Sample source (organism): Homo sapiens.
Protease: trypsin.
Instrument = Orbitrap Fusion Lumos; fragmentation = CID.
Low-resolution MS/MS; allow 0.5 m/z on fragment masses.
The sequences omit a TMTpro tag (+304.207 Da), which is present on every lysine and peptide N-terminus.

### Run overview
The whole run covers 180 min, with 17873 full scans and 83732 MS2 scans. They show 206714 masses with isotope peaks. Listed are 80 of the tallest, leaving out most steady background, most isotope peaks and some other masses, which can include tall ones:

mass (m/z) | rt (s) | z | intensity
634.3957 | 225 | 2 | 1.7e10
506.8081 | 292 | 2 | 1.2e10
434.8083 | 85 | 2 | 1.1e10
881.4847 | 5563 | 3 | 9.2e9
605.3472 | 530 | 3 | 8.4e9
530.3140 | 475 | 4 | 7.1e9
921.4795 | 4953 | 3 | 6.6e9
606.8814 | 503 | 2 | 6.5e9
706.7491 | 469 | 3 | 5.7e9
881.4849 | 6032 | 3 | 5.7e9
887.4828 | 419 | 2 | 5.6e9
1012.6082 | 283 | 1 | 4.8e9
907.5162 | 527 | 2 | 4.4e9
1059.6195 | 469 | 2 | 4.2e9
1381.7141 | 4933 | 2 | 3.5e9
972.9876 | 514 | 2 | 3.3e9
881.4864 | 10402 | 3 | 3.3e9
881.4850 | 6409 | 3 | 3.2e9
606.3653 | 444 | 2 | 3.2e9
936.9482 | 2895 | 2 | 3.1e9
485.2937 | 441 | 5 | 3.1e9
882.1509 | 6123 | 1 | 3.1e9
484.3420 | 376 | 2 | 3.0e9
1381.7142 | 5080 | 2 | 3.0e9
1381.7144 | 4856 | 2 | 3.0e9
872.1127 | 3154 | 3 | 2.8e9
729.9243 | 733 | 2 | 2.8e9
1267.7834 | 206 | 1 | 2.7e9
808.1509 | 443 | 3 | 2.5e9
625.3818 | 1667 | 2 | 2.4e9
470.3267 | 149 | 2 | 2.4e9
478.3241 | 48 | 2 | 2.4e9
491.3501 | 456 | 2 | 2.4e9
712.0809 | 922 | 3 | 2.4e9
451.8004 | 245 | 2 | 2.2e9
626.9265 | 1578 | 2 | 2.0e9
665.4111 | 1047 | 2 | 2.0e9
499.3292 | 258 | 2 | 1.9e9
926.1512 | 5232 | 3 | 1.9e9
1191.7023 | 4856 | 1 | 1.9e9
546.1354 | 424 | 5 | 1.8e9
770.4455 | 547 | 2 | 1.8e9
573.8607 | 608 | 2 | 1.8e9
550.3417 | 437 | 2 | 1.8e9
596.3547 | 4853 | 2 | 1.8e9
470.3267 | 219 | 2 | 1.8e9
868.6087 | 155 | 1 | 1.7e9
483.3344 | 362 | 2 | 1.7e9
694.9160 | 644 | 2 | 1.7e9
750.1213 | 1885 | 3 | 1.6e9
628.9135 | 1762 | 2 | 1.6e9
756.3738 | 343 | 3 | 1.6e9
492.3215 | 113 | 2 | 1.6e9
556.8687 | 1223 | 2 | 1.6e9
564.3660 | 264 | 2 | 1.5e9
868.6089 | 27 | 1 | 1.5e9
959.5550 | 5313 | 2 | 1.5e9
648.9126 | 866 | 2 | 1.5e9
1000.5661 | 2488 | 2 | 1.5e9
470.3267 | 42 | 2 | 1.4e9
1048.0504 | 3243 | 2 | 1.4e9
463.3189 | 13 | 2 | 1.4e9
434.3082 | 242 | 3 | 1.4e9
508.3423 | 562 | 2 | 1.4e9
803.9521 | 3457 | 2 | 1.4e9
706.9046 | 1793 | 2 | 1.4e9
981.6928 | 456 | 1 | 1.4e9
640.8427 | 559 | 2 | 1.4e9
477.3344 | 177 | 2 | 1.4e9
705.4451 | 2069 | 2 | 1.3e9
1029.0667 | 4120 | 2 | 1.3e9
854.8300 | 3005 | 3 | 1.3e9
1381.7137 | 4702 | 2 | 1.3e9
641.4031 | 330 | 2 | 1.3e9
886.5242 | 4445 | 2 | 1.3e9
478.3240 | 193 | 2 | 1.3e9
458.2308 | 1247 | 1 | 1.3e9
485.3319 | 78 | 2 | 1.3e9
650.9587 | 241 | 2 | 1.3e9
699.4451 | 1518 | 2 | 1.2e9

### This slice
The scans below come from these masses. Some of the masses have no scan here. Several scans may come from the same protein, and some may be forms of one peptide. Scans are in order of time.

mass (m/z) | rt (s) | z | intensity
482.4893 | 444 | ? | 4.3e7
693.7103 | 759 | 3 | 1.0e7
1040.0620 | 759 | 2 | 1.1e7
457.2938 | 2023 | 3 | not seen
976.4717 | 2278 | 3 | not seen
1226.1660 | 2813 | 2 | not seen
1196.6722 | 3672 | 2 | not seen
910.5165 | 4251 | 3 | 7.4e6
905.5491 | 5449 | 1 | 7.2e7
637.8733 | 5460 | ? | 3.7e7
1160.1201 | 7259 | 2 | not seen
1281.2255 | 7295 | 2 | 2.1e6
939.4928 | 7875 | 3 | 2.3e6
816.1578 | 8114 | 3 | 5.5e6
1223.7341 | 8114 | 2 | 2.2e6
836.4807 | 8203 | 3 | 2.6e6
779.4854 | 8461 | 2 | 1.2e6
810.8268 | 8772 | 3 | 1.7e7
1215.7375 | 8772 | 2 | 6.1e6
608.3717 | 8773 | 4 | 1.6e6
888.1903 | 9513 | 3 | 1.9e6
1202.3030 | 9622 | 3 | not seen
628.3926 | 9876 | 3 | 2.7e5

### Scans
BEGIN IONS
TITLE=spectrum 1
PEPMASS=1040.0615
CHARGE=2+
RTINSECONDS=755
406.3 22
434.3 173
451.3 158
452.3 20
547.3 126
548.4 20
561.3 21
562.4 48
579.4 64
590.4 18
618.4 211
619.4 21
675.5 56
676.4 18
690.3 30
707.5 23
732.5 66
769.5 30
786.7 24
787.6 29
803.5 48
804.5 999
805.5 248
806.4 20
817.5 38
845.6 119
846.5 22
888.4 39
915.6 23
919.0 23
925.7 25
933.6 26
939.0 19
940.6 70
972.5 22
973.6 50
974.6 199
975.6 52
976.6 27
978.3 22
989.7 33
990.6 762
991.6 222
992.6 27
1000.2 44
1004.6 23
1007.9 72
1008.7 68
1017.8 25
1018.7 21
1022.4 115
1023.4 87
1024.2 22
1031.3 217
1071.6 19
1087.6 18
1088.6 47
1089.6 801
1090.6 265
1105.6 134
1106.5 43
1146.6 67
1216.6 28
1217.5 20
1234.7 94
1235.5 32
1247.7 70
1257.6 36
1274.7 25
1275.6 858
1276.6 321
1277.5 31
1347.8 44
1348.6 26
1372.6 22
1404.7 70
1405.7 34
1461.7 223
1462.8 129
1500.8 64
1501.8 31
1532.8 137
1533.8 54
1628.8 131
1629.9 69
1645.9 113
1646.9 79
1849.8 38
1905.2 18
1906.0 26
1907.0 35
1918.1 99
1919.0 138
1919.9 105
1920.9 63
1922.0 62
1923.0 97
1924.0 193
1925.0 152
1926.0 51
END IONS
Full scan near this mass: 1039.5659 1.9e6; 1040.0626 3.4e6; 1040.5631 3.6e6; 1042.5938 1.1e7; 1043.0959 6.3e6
Possible sequences:
1) ELAGGLEDGEPQQK | firm
Peak identities: 406.3 = a1; 434.3 = b1; 451.3 = y1; 452.3 = y1 iso1; 547.3 = b2; 548.4 = b2 iso1; 561.3 = y2-18; 562.4 = y2-17; 579.4 = y2; 590.4 = a3; 618.4 = b3; 619.4 = b3 iso1; 675.5 = b4; 676.4 = b4 iso1; 707.5 = y3; 732.5 = b5; 787.6 = y4-17; 804.5 = y4; 805.5 = y4 iso1; 817.5 = a6; 845.6 = b6; 846.5 = b6 iso1; 915.6 = y5-18; 933.6 = y5; 972.5 = y6-18; 973.6 = y6-17; 974.6 = b7; 975.6 = b7 iso1; 990.6 = y6; 991.6 = y6 iso1; 1031.3 = prec-18^2; 1071.6 = b8-18; 1087.6 = y7-18; 1088.6 = y7-17; 1089.6 = b8; 1090.6 = b8 iso1; 1105.6 = y7; 1106.5 = y7 iso1; 1146.6 = b9; 1216.6 = y8-18; 1234.7 = y8; 1235.5 = y8 iso1; 1247.7 = a10; 1257.6 = b10-18; 1275.6 = b10; 1276.6 = b10 iso1; 1347.8 = y9; 1348.6 = y9 iso1; 1372.6 = b11; 1404.7 = y10; 1405.7 = y10 iso1; 1461.7 = y11; 1462.8 = y11 iso1; 1500.8 = b12; 1501.8 = b12 iso1; 1532.8 = y12; 1533.8 = y12 iso1; 1628.8 = b13; 1629.9 = b13 iso1; 1645.9 = y13; 1646.9 = y13 iso1

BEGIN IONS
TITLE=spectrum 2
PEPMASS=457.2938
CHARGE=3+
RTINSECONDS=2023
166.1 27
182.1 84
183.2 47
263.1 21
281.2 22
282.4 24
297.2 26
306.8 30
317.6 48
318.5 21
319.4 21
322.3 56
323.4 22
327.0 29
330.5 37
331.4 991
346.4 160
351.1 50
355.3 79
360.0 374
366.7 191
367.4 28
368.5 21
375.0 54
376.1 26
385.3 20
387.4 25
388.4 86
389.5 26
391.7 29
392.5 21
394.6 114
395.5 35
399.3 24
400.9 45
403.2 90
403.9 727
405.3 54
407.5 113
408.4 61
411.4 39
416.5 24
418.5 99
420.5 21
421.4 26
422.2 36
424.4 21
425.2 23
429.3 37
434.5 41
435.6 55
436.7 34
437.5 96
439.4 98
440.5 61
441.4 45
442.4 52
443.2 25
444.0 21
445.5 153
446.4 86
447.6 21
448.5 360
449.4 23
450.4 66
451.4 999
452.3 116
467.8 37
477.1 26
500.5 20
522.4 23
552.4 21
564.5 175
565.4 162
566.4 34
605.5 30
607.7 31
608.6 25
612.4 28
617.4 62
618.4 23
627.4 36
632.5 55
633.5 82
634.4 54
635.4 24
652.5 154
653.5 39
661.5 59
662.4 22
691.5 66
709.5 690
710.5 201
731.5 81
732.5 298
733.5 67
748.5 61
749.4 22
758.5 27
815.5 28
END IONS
Possible sequences:
1) IFSGPLK | firm
Peak identities: 331.4 = y3^2; 346.4 = b4-18^2; 360.0 = y4^2; 403.2 = y5^2; 403.9 = b5^2; 418.5 = b1; 451.4 = y1; 452.3 = y1 iso1; 564.5 = y2; 652.5 = b3; 653.5 = b3 iso1; 661.5 = y3; 662.4 = y3 iso1; 709.5 = b4; 710.5 = b4 iso1

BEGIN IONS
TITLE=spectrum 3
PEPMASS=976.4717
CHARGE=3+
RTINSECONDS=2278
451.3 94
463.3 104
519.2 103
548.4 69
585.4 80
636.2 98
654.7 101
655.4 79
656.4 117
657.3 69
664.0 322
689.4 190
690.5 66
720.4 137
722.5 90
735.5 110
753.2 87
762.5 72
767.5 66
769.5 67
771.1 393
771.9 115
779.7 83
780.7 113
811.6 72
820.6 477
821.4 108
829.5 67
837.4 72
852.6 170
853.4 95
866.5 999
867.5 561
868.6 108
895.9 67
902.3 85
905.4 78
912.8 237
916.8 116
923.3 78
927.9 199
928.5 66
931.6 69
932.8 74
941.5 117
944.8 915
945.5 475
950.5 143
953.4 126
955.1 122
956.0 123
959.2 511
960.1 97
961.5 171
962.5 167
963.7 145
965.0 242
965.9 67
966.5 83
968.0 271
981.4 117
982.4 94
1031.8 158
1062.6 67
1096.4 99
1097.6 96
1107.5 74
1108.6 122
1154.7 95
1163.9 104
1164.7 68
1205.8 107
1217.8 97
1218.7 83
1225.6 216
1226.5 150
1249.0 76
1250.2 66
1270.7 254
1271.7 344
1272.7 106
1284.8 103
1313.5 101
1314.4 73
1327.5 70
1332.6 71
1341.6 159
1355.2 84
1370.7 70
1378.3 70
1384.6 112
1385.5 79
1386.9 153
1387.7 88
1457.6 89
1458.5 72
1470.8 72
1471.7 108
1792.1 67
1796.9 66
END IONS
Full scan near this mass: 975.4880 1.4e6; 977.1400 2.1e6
Possible sequences:
1) SAPEYEDETMTVYQIPIHSEQR | firm
Peak identities: 463.3 = b2; 519.2 = y4; 656.4 = y5; 664.0 = b9^2; 689.4 = b4; 690.5 = b4 iso1; 769.5 = y6; 771.1 = b11-18^2; 820.6 = b12-18^2; 829.5 = b12^2; 866.5 = y7; 867.5 = y7 iso1; 916.8 = y15^2; 961.5 = y8-18; 965.0 = y16-18^2; 981.4 = b6; 1031.8 = b15^2; 1096.4 = b7; 1107.5 = y9; 1225.6 = b8; 1226.5 = b8 iso1; 1270.7 = y10; 1313.5 = b20^2; 1457.6 = b10; 1458.5 = b10 iso1; 1470.8 = y12

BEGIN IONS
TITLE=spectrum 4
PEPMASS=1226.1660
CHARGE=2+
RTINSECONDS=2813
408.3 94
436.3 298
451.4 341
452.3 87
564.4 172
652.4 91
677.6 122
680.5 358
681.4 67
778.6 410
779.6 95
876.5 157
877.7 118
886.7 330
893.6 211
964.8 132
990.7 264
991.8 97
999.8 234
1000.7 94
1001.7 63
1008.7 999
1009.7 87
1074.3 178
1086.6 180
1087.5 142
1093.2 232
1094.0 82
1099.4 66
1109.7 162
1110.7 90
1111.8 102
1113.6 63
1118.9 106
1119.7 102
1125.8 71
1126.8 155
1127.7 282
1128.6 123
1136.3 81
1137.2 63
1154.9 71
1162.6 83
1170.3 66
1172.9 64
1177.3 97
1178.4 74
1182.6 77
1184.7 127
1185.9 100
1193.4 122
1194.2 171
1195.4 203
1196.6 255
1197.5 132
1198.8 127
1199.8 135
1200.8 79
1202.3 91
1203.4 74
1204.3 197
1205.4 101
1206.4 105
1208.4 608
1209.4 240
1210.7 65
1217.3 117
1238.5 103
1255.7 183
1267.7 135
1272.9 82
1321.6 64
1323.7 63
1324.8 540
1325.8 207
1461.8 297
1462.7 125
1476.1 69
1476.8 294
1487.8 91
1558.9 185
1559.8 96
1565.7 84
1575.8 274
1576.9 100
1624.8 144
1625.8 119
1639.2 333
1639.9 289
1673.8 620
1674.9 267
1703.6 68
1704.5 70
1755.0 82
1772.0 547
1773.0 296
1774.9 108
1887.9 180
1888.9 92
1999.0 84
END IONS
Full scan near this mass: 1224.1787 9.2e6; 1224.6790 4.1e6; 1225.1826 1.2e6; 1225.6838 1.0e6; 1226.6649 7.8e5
Possible sequences:
1) MPFPVNHGASSEDTLLK | firm
Peak identities: 408.3 = a1; 436.3 = b1; 451.4 = y1; 452.3 = y1 iso1; 564.4 = y2; 652.4 = a3; 677.6 = y3; 680.5 = b3; 681.4 = b3 iso1; 778.6 = y4; 779.6 = y4 iso1; 876.5 = b5; 886.7 = y14^2; 893.6 = y5; 990.7 = b6; 991.8 = b6 iso1; 1008.7 = y16^2; 1109.7 = y7 or b7-18; 1127.7 = b7; 1128.6 = b7 iso1; 1184.7 = b8; 1185.9 = b8 iso1; 1196.6 = y8; 1197.5 = y8 iso1; 1217.3 = prec-18^2; 1255.7 = b9; 1267.7 = y9; 1324.8 = y10; 1325.8 = y10 iso1; 1461.8 = y11; 1462.7 = y11 iso1; 1558.9 = b12 or y12-17; 1575.8 = y12; 1576.9 = y12 iso1; 1673.8 = b13; 1755.0 = y14-17; 1772.0 = y14; 1773.0 = y14 iso1; 1774.9 = b14; 1887.9 = b15; 1888.9 = b15 iso1

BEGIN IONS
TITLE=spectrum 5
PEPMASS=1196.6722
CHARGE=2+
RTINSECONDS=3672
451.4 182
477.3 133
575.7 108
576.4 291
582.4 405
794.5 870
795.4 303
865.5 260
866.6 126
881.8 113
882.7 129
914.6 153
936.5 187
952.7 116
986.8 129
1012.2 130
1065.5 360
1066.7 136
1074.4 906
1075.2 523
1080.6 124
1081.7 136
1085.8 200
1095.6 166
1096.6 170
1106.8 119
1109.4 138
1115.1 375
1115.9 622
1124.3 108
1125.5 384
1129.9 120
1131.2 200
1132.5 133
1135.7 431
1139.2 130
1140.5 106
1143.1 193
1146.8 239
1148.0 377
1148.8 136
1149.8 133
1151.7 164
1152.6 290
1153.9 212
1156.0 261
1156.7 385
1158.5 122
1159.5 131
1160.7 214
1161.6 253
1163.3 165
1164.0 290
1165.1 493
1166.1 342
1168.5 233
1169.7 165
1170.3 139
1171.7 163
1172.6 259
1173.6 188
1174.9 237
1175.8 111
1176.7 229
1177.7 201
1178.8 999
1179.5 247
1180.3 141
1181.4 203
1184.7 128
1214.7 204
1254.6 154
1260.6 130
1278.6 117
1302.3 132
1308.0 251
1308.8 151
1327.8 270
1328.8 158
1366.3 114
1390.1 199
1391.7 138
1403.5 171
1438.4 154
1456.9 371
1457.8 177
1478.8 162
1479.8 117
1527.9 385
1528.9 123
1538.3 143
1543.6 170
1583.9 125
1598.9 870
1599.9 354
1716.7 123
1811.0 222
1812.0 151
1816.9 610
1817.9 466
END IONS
Possible sequences:
1) ATVPLQSNVIEAAPDMK | firm
Peak identities: 451.4 = y1; 477.3 = b2; 576.4 = b3; 582.4 = y2; 794.5 = y4; 795.4 = y4 iso1; 865.5 = y5; 866.6 = y5 iso1; 914.6 = b6; 936.5 = y6; 1065.5 = y7; 1066.7 = y7 iso1; 1160.7 = y8-18; 1161.6 = y8-17; 1178.8 = y8; 1214.7 = b9; 1327.8 = b10; 1328.8 = b10 iso1; 1391.7 = y10; 1456.9 = b11; 1457.8 = b11 iso1; 1478.8 = y11; 1479.8 = y11 iso1; 1527.9 = b12; 1528.9 = b12 iso1; 1598.9 = b13; 1599.9 = b13 iso1; 1811.0 = b15; 1812.0 = b15 iso1; 1816.9 = y14; 1817.9 = y14 iso1

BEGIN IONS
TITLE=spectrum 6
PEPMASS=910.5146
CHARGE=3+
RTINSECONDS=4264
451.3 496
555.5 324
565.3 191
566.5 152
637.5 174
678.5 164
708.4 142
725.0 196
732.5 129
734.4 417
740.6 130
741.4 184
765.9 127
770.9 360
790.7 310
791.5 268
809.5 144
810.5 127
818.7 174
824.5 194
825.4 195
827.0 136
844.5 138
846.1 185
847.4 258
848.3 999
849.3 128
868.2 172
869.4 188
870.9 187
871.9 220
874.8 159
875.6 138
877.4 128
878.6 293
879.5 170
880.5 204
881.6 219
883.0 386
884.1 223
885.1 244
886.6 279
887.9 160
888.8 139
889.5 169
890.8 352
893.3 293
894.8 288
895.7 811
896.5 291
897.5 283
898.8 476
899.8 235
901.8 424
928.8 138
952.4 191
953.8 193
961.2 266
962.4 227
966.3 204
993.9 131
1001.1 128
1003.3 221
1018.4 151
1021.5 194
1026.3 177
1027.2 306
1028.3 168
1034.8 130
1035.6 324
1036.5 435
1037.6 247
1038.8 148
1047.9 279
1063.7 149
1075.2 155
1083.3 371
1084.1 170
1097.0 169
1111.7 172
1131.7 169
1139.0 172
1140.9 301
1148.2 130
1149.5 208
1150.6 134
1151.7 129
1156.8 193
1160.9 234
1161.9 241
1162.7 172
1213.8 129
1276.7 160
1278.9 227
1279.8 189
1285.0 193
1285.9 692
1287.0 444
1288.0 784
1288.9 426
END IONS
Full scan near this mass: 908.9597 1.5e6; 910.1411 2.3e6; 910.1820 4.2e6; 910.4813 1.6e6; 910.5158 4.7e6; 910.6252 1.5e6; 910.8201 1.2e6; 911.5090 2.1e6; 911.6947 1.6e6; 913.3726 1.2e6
Possible sequences:
1) MQ[Deamidated]LKPMEINPEMLNK | fair
2) MQLKPMEINPEMLNK at M+1 | speculative
Deamidation and a 13C precursor both add about 1 Da.
Peak identities for the leading candidate: 451.3 = y1; 565.3 = y2 or b2; 678.5 = y3 or b3; 734.4 = b7^2; 790.7 = b8^2; 809.5 = y4; 848.3 = b9^2; 961.2 = b11^2; 1035.6 = y6; 1083.3 = y13^2 or b13^2; 1149.5 = y7; 1150.6 = y7 iso1

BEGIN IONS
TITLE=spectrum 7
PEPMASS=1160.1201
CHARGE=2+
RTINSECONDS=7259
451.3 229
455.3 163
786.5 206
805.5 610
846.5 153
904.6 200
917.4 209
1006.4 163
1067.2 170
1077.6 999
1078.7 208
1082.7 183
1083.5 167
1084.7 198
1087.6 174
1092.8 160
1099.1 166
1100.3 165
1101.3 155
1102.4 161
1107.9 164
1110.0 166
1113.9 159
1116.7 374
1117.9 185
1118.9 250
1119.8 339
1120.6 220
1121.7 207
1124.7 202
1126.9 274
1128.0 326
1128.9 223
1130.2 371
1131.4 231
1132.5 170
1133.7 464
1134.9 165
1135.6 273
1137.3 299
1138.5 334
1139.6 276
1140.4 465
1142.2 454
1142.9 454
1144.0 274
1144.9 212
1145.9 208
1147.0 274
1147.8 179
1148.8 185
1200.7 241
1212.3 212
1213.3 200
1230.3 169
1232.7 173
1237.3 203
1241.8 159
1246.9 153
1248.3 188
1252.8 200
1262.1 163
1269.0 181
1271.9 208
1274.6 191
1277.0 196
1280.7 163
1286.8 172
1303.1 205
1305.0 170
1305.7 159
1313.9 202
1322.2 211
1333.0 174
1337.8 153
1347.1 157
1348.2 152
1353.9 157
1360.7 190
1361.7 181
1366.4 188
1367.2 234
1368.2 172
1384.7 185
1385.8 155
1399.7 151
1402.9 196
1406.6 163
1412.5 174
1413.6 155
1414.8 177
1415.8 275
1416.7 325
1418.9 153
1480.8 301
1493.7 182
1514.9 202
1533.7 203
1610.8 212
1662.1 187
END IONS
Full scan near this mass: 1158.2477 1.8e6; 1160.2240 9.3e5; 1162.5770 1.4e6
Possible sequences:
1) WMSPEAILEGDFSTK | good
Peak identities: 451.3 = y1; 786.5 = y4; 917.4 = b5-18; 1006.4 = b6; 1087.6 = y7; 1119.8 = b7; 1200.7 = y8; 1232.7 = b8; 1313.9 = y9; 1384.7 = y10; 1385.8 = y10 iso1; 1418.9 = b10; 1533.7 = b11; 1610.8 = y12

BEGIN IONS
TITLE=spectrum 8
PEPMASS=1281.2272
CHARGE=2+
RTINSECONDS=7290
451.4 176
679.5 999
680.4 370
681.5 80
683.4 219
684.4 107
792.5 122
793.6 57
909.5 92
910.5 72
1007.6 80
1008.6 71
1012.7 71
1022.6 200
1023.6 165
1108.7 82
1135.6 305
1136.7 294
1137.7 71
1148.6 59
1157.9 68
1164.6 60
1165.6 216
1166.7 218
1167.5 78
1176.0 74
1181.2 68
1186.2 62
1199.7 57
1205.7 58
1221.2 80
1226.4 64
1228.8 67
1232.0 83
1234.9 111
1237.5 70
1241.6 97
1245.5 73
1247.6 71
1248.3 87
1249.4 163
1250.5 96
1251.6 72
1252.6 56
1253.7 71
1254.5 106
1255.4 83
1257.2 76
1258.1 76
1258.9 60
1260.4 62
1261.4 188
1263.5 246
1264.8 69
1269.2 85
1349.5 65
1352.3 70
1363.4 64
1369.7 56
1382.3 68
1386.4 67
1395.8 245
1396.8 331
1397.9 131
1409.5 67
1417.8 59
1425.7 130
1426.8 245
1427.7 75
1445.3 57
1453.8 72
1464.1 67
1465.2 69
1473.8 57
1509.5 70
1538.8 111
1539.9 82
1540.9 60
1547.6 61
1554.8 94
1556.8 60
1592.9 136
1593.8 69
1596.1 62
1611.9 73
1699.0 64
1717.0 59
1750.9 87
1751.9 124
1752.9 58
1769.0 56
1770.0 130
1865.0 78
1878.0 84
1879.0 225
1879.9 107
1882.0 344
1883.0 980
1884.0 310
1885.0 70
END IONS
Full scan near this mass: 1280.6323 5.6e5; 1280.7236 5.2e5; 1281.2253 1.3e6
Possible sequences:
1) SQYPEIIFLGTGSAIPMK at M+1 | tentative
2) SQ[Deamidated]YPEIIFLGTGSAIPMK | tentative
Deamidation and a 13C precursor both add about 1 Da.
Peak identities for the leading candidate: 451.4 = y1; 679.5 = y3; 680.4 = y3 iso1; 683.4 = b3; 684.4 = b3 iso1; 792.5 = y4; 793.6 = y4 iso1; 909.5 = b5; 1007.6 = y7; 1022.6 = b6; 1023.6 = b6 iso1; 1108.7 = y8; 1135.6 = b7; 1148.6 = y9-17; 1165.6 = y9; 1254.5 = a8; 1395.8 = b9; 1425.7 = y11; 1538.8 = y12; 1539.9 = y12 iso1; 1592.9 = b12-18; 1750.9 = b14-18; 1751.9 = b14-17; 1752.9 = b14-17 iso1; 1769.0 = b14; 1865.0 = b15-17; 1878.0 = y15; 1882.0 = b15

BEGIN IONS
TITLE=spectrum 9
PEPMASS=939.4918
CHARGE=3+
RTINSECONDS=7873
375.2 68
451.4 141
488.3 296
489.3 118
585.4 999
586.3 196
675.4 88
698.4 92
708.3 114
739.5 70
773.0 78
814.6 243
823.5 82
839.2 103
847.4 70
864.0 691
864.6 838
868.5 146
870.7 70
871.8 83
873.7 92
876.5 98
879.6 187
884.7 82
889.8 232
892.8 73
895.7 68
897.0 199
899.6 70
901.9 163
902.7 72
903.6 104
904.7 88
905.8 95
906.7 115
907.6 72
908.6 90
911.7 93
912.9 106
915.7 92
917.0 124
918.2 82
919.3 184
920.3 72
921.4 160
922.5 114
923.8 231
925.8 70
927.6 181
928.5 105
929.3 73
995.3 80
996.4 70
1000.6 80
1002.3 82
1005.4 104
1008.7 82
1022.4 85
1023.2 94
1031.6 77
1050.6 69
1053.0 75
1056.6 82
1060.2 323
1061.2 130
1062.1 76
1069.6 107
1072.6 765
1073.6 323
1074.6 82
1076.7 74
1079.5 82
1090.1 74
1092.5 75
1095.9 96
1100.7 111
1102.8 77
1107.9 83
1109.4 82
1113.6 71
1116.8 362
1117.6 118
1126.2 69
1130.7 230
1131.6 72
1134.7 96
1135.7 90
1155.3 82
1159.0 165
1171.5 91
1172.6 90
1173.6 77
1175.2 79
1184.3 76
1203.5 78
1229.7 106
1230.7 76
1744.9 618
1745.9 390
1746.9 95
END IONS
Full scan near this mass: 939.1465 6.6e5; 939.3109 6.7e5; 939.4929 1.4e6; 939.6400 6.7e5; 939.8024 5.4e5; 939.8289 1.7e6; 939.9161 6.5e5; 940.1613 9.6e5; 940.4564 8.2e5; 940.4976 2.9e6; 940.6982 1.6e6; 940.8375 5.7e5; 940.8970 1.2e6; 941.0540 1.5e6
Possible sequences:
1) MPIINNLEWETVPNYLPPDTR | good
Peak identities: 488.3 = y4; 489.3 = y4 iso1; 585.4 = y5; 698.4 = y6; 773.0 = b10^2; 814.6 = b11-18^2; 823.5 = b11^2; 864.0 = b12-18^2; 873.7 = b5; 915.7 = y15^2; 921.4 = b13^2; 1060.2 = b15^2; 1072.6 = y9; 1073.6 = y9 iso1; 1100.7 = b7; 1107.9 = b16-18^2; 1116.8 = b16^2; 1171.5 = y10; 1229.7 = b8; 1230.7 = b8 iso1; 1744.9 = b12; 1745.9 = b12 iso1

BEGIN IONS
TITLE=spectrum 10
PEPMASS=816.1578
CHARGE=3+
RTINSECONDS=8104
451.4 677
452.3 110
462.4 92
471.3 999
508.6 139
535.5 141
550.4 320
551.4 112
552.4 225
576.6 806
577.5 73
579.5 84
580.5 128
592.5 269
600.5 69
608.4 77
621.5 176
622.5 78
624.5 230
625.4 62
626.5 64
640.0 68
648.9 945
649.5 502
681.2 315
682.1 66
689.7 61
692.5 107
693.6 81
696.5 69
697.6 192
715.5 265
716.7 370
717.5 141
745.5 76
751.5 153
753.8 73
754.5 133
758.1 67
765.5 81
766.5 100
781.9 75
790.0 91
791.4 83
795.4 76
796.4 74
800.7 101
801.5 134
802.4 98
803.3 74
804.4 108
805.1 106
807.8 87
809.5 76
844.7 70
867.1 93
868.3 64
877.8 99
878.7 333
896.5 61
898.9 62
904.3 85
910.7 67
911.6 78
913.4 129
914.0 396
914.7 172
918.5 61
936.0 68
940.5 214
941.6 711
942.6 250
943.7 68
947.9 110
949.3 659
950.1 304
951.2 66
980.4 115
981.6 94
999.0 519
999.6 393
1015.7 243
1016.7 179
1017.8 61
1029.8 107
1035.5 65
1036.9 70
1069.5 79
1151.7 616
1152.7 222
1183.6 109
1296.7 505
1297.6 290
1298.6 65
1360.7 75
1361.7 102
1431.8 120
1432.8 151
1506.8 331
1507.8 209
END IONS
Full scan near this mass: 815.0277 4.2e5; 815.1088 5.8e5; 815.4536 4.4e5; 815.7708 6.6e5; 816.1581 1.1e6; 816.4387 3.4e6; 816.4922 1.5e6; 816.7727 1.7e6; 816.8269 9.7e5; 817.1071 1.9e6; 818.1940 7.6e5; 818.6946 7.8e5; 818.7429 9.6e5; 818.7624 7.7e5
Possible sequences:
1) EM[Oxidation]GLPVGTAAIAPIIAAVK | good
Peak identities: 451.4 = y1; 452.3 = y1 iso1; 508.6 = y7^2; 550.4 = y2; 551.4 = y2 iso1; 600.5 = y9^2; 621.5 = y3; 622.5 = y3 iso1; 624.5 = b10^2; 681.2 = b11^2; 692.5 = y4; 716.7 = b12^2; 751.5 = b4; 914.0 = b16^2; 918.5 = y6; 949.3 = b17^2; 999.0 = b18^2; 1015.7 = y7; 1016.7 = y7 iso1; 1360.7 = b11; 1431.8 = b12

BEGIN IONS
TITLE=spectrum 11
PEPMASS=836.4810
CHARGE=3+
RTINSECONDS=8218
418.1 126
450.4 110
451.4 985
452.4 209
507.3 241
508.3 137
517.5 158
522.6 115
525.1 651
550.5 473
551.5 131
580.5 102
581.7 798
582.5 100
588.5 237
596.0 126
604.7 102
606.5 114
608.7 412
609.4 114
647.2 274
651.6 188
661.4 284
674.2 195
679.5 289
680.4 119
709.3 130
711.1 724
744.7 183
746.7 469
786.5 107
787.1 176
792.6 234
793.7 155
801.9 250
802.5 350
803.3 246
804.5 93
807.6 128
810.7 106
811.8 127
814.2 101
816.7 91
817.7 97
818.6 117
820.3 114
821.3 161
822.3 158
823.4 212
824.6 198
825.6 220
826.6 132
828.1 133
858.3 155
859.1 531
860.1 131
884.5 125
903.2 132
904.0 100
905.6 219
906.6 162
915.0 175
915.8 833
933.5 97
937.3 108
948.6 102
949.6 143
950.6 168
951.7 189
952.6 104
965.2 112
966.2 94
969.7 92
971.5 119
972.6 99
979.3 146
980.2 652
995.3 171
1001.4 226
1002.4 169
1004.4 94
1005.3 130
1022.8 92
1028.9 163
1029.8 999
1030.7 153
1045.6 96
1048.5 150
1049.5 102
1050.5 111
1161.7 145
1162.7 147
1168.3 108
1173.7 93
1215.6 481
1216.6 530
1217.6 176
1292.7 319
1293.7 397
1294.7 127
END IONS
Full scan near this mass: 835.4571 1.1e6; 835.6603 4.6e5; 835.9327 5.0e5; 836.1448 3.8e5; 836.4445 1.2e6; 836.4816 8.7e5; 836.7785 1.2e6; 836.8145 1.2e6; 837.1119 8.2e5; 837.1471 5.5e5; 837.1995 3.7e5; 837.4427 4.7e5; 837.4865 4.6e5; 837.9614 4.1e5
Possible sequences:
1) LVAPTEGSLEWDILEVK | firm
Peak identities: 451.4 = y1; 452.4 = y1 iso1; 517.5 = b2; 550.5 = y2; 551.5 = y2 iso1; 588.5 = b3; 651.6 = b10^2; 661.4 = y3-18; 679.5 = y3; 680.4 = y3 iso1; 744.7 = b11^2; 792.6 = y4; 793.7 = y4 iso1; 905.6 = y5; 906.6 = y5 iso1; 1045.6 = y16^2

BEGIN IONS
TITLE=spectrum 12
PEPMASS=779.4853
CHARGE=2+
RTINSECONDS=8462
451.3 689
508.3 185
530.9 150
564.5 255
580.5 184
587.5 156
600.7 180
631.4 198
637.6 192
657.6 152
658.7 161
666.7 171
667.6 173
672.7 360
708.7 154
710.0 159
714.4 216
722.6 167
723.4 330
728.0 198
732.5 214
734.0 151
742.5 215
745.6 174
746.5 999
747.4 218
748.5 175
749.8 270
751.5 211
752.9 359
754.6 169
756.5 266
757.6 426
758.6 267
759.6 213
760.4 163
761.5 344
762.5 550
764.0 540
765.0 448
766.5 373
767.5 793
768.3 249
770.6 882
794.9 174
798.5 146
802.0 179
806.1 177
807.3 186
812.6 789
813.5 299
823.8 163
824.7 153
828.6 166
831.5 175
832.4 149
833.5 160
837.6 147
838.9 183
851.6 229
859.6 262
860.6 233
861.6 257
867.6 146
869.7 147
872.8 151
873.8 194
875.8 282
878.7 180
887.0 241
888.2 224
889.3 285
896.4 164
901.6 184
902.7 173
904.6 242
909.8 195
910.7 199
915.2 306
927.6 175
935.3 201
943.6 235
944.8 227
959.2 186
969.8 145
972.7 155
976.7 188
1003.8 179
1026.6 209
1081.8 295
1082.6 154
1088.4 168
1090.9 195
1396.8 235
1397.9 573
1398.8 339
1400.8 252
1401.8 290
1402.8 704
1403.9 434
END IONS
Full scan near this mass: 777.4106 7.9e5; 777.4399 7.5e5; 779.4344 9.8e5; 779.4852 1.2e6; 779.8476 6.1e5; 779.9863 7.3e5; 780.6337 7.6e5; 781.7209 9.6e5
Possible sequences:
1) GGLVDLLQVLAR | good
Peak identities: 631.4 = b4; 746.5 = b5; 747.4 = b5 iso1; 770.6 = prec-18^2; 812.6 = y7; 813.5 = y7 iso1; 859.6 = b6; 927.6 = y8; 972.7 = b7; 1026.6 = y9

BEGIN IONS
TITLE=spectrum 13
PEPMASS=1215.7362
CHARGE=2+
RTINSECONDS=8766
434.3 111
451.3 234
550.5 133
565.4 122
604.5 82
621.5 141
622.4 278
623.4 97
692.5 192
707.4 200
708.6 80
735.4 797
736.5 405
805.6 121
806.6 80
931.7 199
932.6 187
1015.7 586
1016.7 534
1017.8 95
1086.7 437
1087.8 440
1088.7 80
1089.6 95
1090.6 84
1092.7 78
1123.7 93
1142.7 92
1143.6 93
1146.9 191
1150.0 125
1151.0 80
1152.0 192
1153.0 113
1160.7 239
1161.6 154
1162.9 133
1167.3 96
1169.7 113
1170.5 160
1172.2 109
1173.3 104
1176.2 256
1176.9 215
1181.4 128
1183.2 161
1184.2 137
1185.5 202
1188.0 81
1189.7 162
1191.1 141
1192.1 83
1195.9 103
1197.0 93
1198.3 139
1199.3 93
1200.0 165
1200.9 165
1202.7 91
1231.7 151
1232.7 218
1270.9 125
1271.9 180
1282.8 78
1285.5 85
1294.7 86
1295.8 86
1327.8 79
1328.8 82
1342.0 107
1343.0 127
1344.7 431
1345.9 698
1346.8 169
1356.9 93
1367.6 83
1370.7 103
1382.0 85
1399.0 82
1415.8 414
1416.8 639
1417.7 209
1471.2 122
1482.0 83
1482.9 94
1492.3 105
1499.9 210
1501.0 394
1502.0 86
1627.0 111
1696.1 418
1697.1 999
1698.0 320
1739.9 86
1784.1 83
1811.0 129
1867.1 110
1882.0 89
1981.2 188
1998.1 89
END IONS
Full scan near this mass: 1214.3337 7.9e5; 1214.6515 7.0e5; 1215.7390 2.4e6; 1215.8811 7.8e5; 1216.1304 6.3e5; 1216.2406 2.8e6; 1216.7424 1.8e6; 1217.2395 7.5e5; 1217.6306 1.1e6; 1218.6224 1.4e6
Relative to scan 10, this peptide measures about 15.99 Da lighter. Shared peaks include scan 10's y1, y2, y3, y4 and y7. Shifted by that mass: that scan's b4 to 735.4, b11 to 1344.7, b12 to 1415.8.
Possible sequences:
1) EMGLPVGTAAIAPIIAAVK | firm
Peak identities: 434.3 = b1; 451.3 = y1; 550.5 = y2; 565.4 = b2; 621.5 = y3; 622.4 = b3; 623.4 = b3 iso1; 692.5 = y4; 707.4 = a4; 735.4 = b4; 736.5 = b4 iso1; 805.6 = y5; 806.6 = y5 iso1; 931.7 = b6; 1015.7 = y7; 1086.7 = y8; 1089.6 = b8; 1090.6 = b8 iso1; 1142.7 = b9-18; 1160.7 = b9; 1161.6 = b9 iso1; 1231.7 = b10; 1270.9 = y10; 1327.8 = b11-17; 1328.8 = b11-17 iso1; 1342.0 = y11; 1344.7 = b11; 1415.8 = b12; 1482.0 = y13-18; 1482.9 = y13-17; 1499.9 = y13; 1696.1 = y15

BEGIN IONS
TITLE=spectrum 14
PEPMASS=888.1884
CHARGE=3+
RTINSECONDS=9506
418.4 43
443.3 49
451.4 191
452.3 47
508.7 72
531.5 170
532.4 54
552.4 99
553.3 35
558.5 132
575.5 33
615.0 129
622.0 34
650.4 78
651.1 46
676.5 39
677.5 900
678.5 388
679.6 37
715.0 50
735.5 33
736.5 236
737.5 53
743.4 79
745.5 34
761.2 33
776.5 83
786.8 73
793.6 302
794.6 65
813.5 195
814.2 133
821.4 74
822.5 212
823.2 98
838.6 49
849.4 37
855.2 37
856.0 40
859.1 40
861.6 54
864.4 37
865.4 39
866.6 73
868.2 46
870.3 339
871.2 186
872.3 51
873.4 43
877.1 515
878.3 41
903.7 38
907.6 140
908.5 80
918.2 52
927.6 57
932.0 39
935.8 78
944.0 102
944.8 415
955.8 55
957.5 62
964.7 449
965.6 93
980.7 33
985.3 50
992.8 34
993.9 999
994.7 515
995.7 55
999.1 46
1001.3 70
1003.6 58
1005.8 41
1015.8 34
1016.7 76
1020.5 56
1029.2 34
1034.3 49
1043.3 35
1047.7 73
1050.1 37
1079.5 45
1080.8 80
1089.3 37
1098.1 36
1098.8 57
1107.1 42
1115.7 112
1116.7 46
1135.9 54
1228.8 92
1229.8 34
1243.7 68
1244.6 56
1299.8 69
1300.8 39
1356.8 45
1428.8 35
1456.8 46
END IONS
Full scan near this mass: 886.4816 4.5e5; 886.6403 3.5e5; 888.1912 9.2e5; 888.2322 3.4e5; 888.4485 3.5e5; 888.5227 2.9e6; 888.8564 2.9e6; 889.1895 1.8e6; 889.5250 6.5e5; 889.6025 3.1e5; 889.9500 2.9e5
Possible sequences:
1) ILPPGLLAYLESSDLVPEK | good
Peak identities: 418.4 = b1; 451.4 = y1; 452.3 = y1 iso1; 531.5 = b2; 532.4 = b2 iso1; 677.5 = y3; 776.5 = y4; 944.0 = b15^2; 993.9 = b16^2

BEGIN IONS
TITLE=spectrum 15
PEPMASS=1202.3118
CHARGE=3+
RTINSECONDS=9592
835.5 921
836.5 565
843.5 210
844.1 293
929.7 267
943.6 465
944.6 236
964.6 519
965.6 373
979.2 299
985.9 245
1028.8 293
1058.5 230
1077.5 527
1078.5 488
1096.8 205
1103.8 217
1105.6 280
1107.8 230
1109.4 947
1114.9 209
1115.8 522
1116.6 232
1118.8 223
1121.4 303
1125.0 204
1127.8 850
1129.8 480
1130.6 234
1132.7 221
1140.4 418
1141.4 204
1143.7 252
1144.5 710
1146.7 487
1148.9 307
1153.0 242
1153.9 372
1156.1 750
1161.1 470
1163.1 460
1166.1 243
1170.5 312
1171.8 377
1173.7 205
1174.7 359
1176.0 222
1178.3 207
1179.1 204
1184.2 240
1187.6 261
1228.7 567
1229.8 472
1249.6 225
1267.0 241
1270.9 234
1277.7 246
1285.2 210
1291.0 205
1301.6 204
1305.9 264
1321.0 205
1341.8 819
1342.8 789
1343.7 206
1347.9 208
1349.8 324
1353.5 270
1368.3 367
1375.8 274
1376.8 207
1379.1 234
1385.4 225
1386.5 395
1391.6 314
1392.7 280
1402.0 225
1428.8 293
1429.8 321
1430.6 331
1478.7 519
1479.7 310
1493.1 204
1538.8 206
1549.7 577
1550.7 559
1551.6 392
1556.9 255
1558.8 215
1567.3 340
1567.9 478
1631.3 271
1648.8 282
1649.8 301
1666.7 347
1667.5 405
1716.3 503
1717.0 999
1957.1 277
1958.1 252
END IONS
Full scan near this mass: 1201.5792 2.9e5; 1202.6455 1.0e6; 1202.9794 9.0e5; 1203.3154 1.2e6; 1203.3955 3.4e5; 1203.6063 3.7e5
Possible sequences:
1) LINNAITALLSQEGDVVASNAELESQFQAVR | good
Peak identities: 835.5 = y7; 836.5 = y7 iso1; 929.7 = b15^2; 943.6 = b6; 944.6 = b6 iso1; 964.6 = y8; 965.6 = y8 iso1; 979.2 = b16^2; 1028.8 = b17^2; 1077.5 = y9; 1107.8 = b19^2; 1115.8 = b8; 1132.7 = y21^2; 1228.7 = b9; 1229.8 = b9 iso1; 1277.7 = y11; 1341.8 = b10; 1342.8 = b10 iso1; 1391.6 = y12; 1392.7 = y12 iso1; 1428.8 = b11; 1478.7 = y13; 1479.7 = y13 iso1; 1549.7 = y14; 1550.7 = y14 iso1; 1556.9 = b12; 1567.3 = b27^2; 1648.8 = y15; 1649.8 = y15 iso1; 1666.7 = b29^2; 1716.3 = b30^2; 1957.1 = b16; 1958.1 = b16 iso1

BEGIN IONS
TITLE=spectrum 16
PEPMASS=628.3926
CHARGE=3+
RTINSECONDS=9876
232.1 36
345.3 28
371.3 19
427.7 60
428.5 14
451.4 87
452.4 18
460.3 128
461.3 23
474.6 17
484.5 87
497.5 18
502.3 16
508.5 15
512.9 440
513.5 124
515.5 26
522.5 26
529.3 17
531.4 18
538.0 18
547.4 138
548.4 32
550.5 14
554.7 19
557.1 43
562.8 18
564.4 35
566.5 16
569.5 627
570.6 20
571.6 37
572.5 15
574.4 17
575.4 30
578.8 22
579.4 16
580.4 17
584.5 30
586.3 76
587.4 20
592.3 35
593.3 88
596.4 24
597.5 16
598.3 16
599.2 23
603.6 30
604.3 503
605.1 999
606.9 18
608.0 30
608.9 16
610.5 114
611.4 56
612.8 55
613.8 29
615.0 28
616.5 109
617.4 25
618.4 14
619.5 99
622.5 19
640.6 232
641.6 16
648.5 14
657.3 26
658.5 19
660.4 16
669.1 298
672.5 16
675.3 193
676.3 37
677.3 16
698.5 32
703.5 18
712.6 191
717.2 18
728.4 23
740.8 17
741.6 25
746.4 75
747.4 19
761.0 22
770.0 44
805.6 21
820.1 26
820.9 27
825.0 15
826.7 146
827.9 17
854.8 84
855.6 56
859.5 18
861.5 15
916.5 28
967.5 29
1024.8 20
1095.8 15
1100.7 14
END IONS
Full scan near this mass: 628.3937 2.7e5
Possible sequences:
1) LLPLLLGLAAGSDLGR | firm
Peak identities: 232.1 = y2; 345.3 = y3; 460.3 = y4; 461.3 = y4 iso1; 484.5 = b6^2; 512.9 = b7^2; 515.5 = y11^2; 547.4 = y5; 548.4 = y5 iso1; 569.5 = b8^2; 586.3 = y6-18; 587.4 = y6-18 iso1; 604.3 = y6; 605.1 = b9^2; 610.5 = b3-18; 611.4 = b3-18 iso1; 619.5 = y13-18^2; 640.6 = b10^2; 657.3 = y7-18; 669.1 = b11^2; 675.3 = y7; 676.3 = y7 iso1; 712.6 = b12^2; 728.4 = y8-18; 741.6 = b4; 746.4 = y8; 747.4 = y8 iso1; 761.0 = b13-18^2; 770.0 = b13^2; 826.7 = b14^2 or a5; 854.8 = b15^2 or b5; 916.5 = y10

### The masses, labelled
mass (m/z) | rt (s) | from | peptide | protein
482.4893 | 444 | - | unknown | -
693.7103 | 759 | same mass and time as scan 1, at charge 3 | ELAGGLEDGEPQQK | ELAC2
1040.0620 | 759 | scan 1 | ELAGGLEDGEPQQK | ELAC2
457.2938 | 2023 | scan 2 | IFSGPLK | ELAC2
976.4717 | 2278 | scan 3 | SAPEYEDETMTVYQIPIHSEQR | ELAC2
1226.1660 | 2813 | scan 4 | MPFPVNHGASSEDTLLK | UCHL1
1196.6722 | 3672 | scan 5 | ATVPLQSNVIEAAPDMK | DNAJC13
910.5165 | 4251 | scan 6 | MQ[Deamidated]LKPMEINPEMLNK (uncertain) | UCHL1, if the peptide is right
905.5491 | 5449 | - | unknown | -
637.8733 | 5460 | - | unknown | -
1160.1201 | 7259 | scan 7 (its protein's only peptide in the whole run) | WMSPEAILEGDFSTK | PTK7 (rests on one peptide)
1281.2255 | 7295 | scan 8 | SQYPEIIFLGTGSAIPMK at M+1 (uncertain) | ELAC2
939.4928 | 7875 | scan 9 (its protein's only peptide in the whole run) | MPIINNLEWETVPNYLPPDTR | MRM3 (rests on one peptide)
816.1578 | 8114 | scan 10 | EM[Oxidation]GLPVGTAAIAPIIAAVK | ELAC2
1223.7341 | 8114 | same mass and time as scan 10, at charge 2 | EM[Oxidation]GLPVGTAAIAPIIAAVK | ELAC2
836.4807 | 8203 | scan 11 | LVAPTEGSLEWDILEVK | WDR41
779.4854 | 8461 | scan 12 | GGLVDLLQVLAR | AP5B1
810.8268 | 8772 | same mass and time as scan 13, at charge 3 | EMGLPVGTAAIAPIIAAVK | ELAC2
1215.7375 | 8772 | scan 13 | EMGLPVGTAAIAPIIAAVK | ELAC2
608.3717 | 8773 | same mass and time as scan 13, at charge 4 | EMGLPVGTAAIAPIIAAVK | ELAC2
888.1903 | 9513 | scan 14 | ILPPGLLAYLESSDLVPEK | DNAJC13
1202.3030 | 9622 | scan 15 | LINNAITALLSQEGDVVASNAELESQFQAVR | DNAJC13
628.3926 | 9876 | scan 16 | LLPLLLGLAAGSDLGR | AP5B1

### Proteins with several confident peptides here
- Scans 1, 2, 3, 8, 10 and 13: 5 peptides of Zinc phosphodiesterase ELAC protein 2 (ELAC2, Q9BQ52). These scans cover residues 153-159, 169-190, 261-279, 478-495 and 798-811 of its 826 residues.
- Scans 5, 14 and 15: 3 peptides of DnaJ homolog subfamily C member 13 (DNAJC13, O75165). These scans cover residues 403-433, 655-673 and 953-969 of its 2243 residues.
- Scans 12 and 16: 2 peptides of AP-5 complex subunit beta-1 (AP5B1, Q2VPB7). These scans cover residues 120-135 and 590-601 of its 878 residues.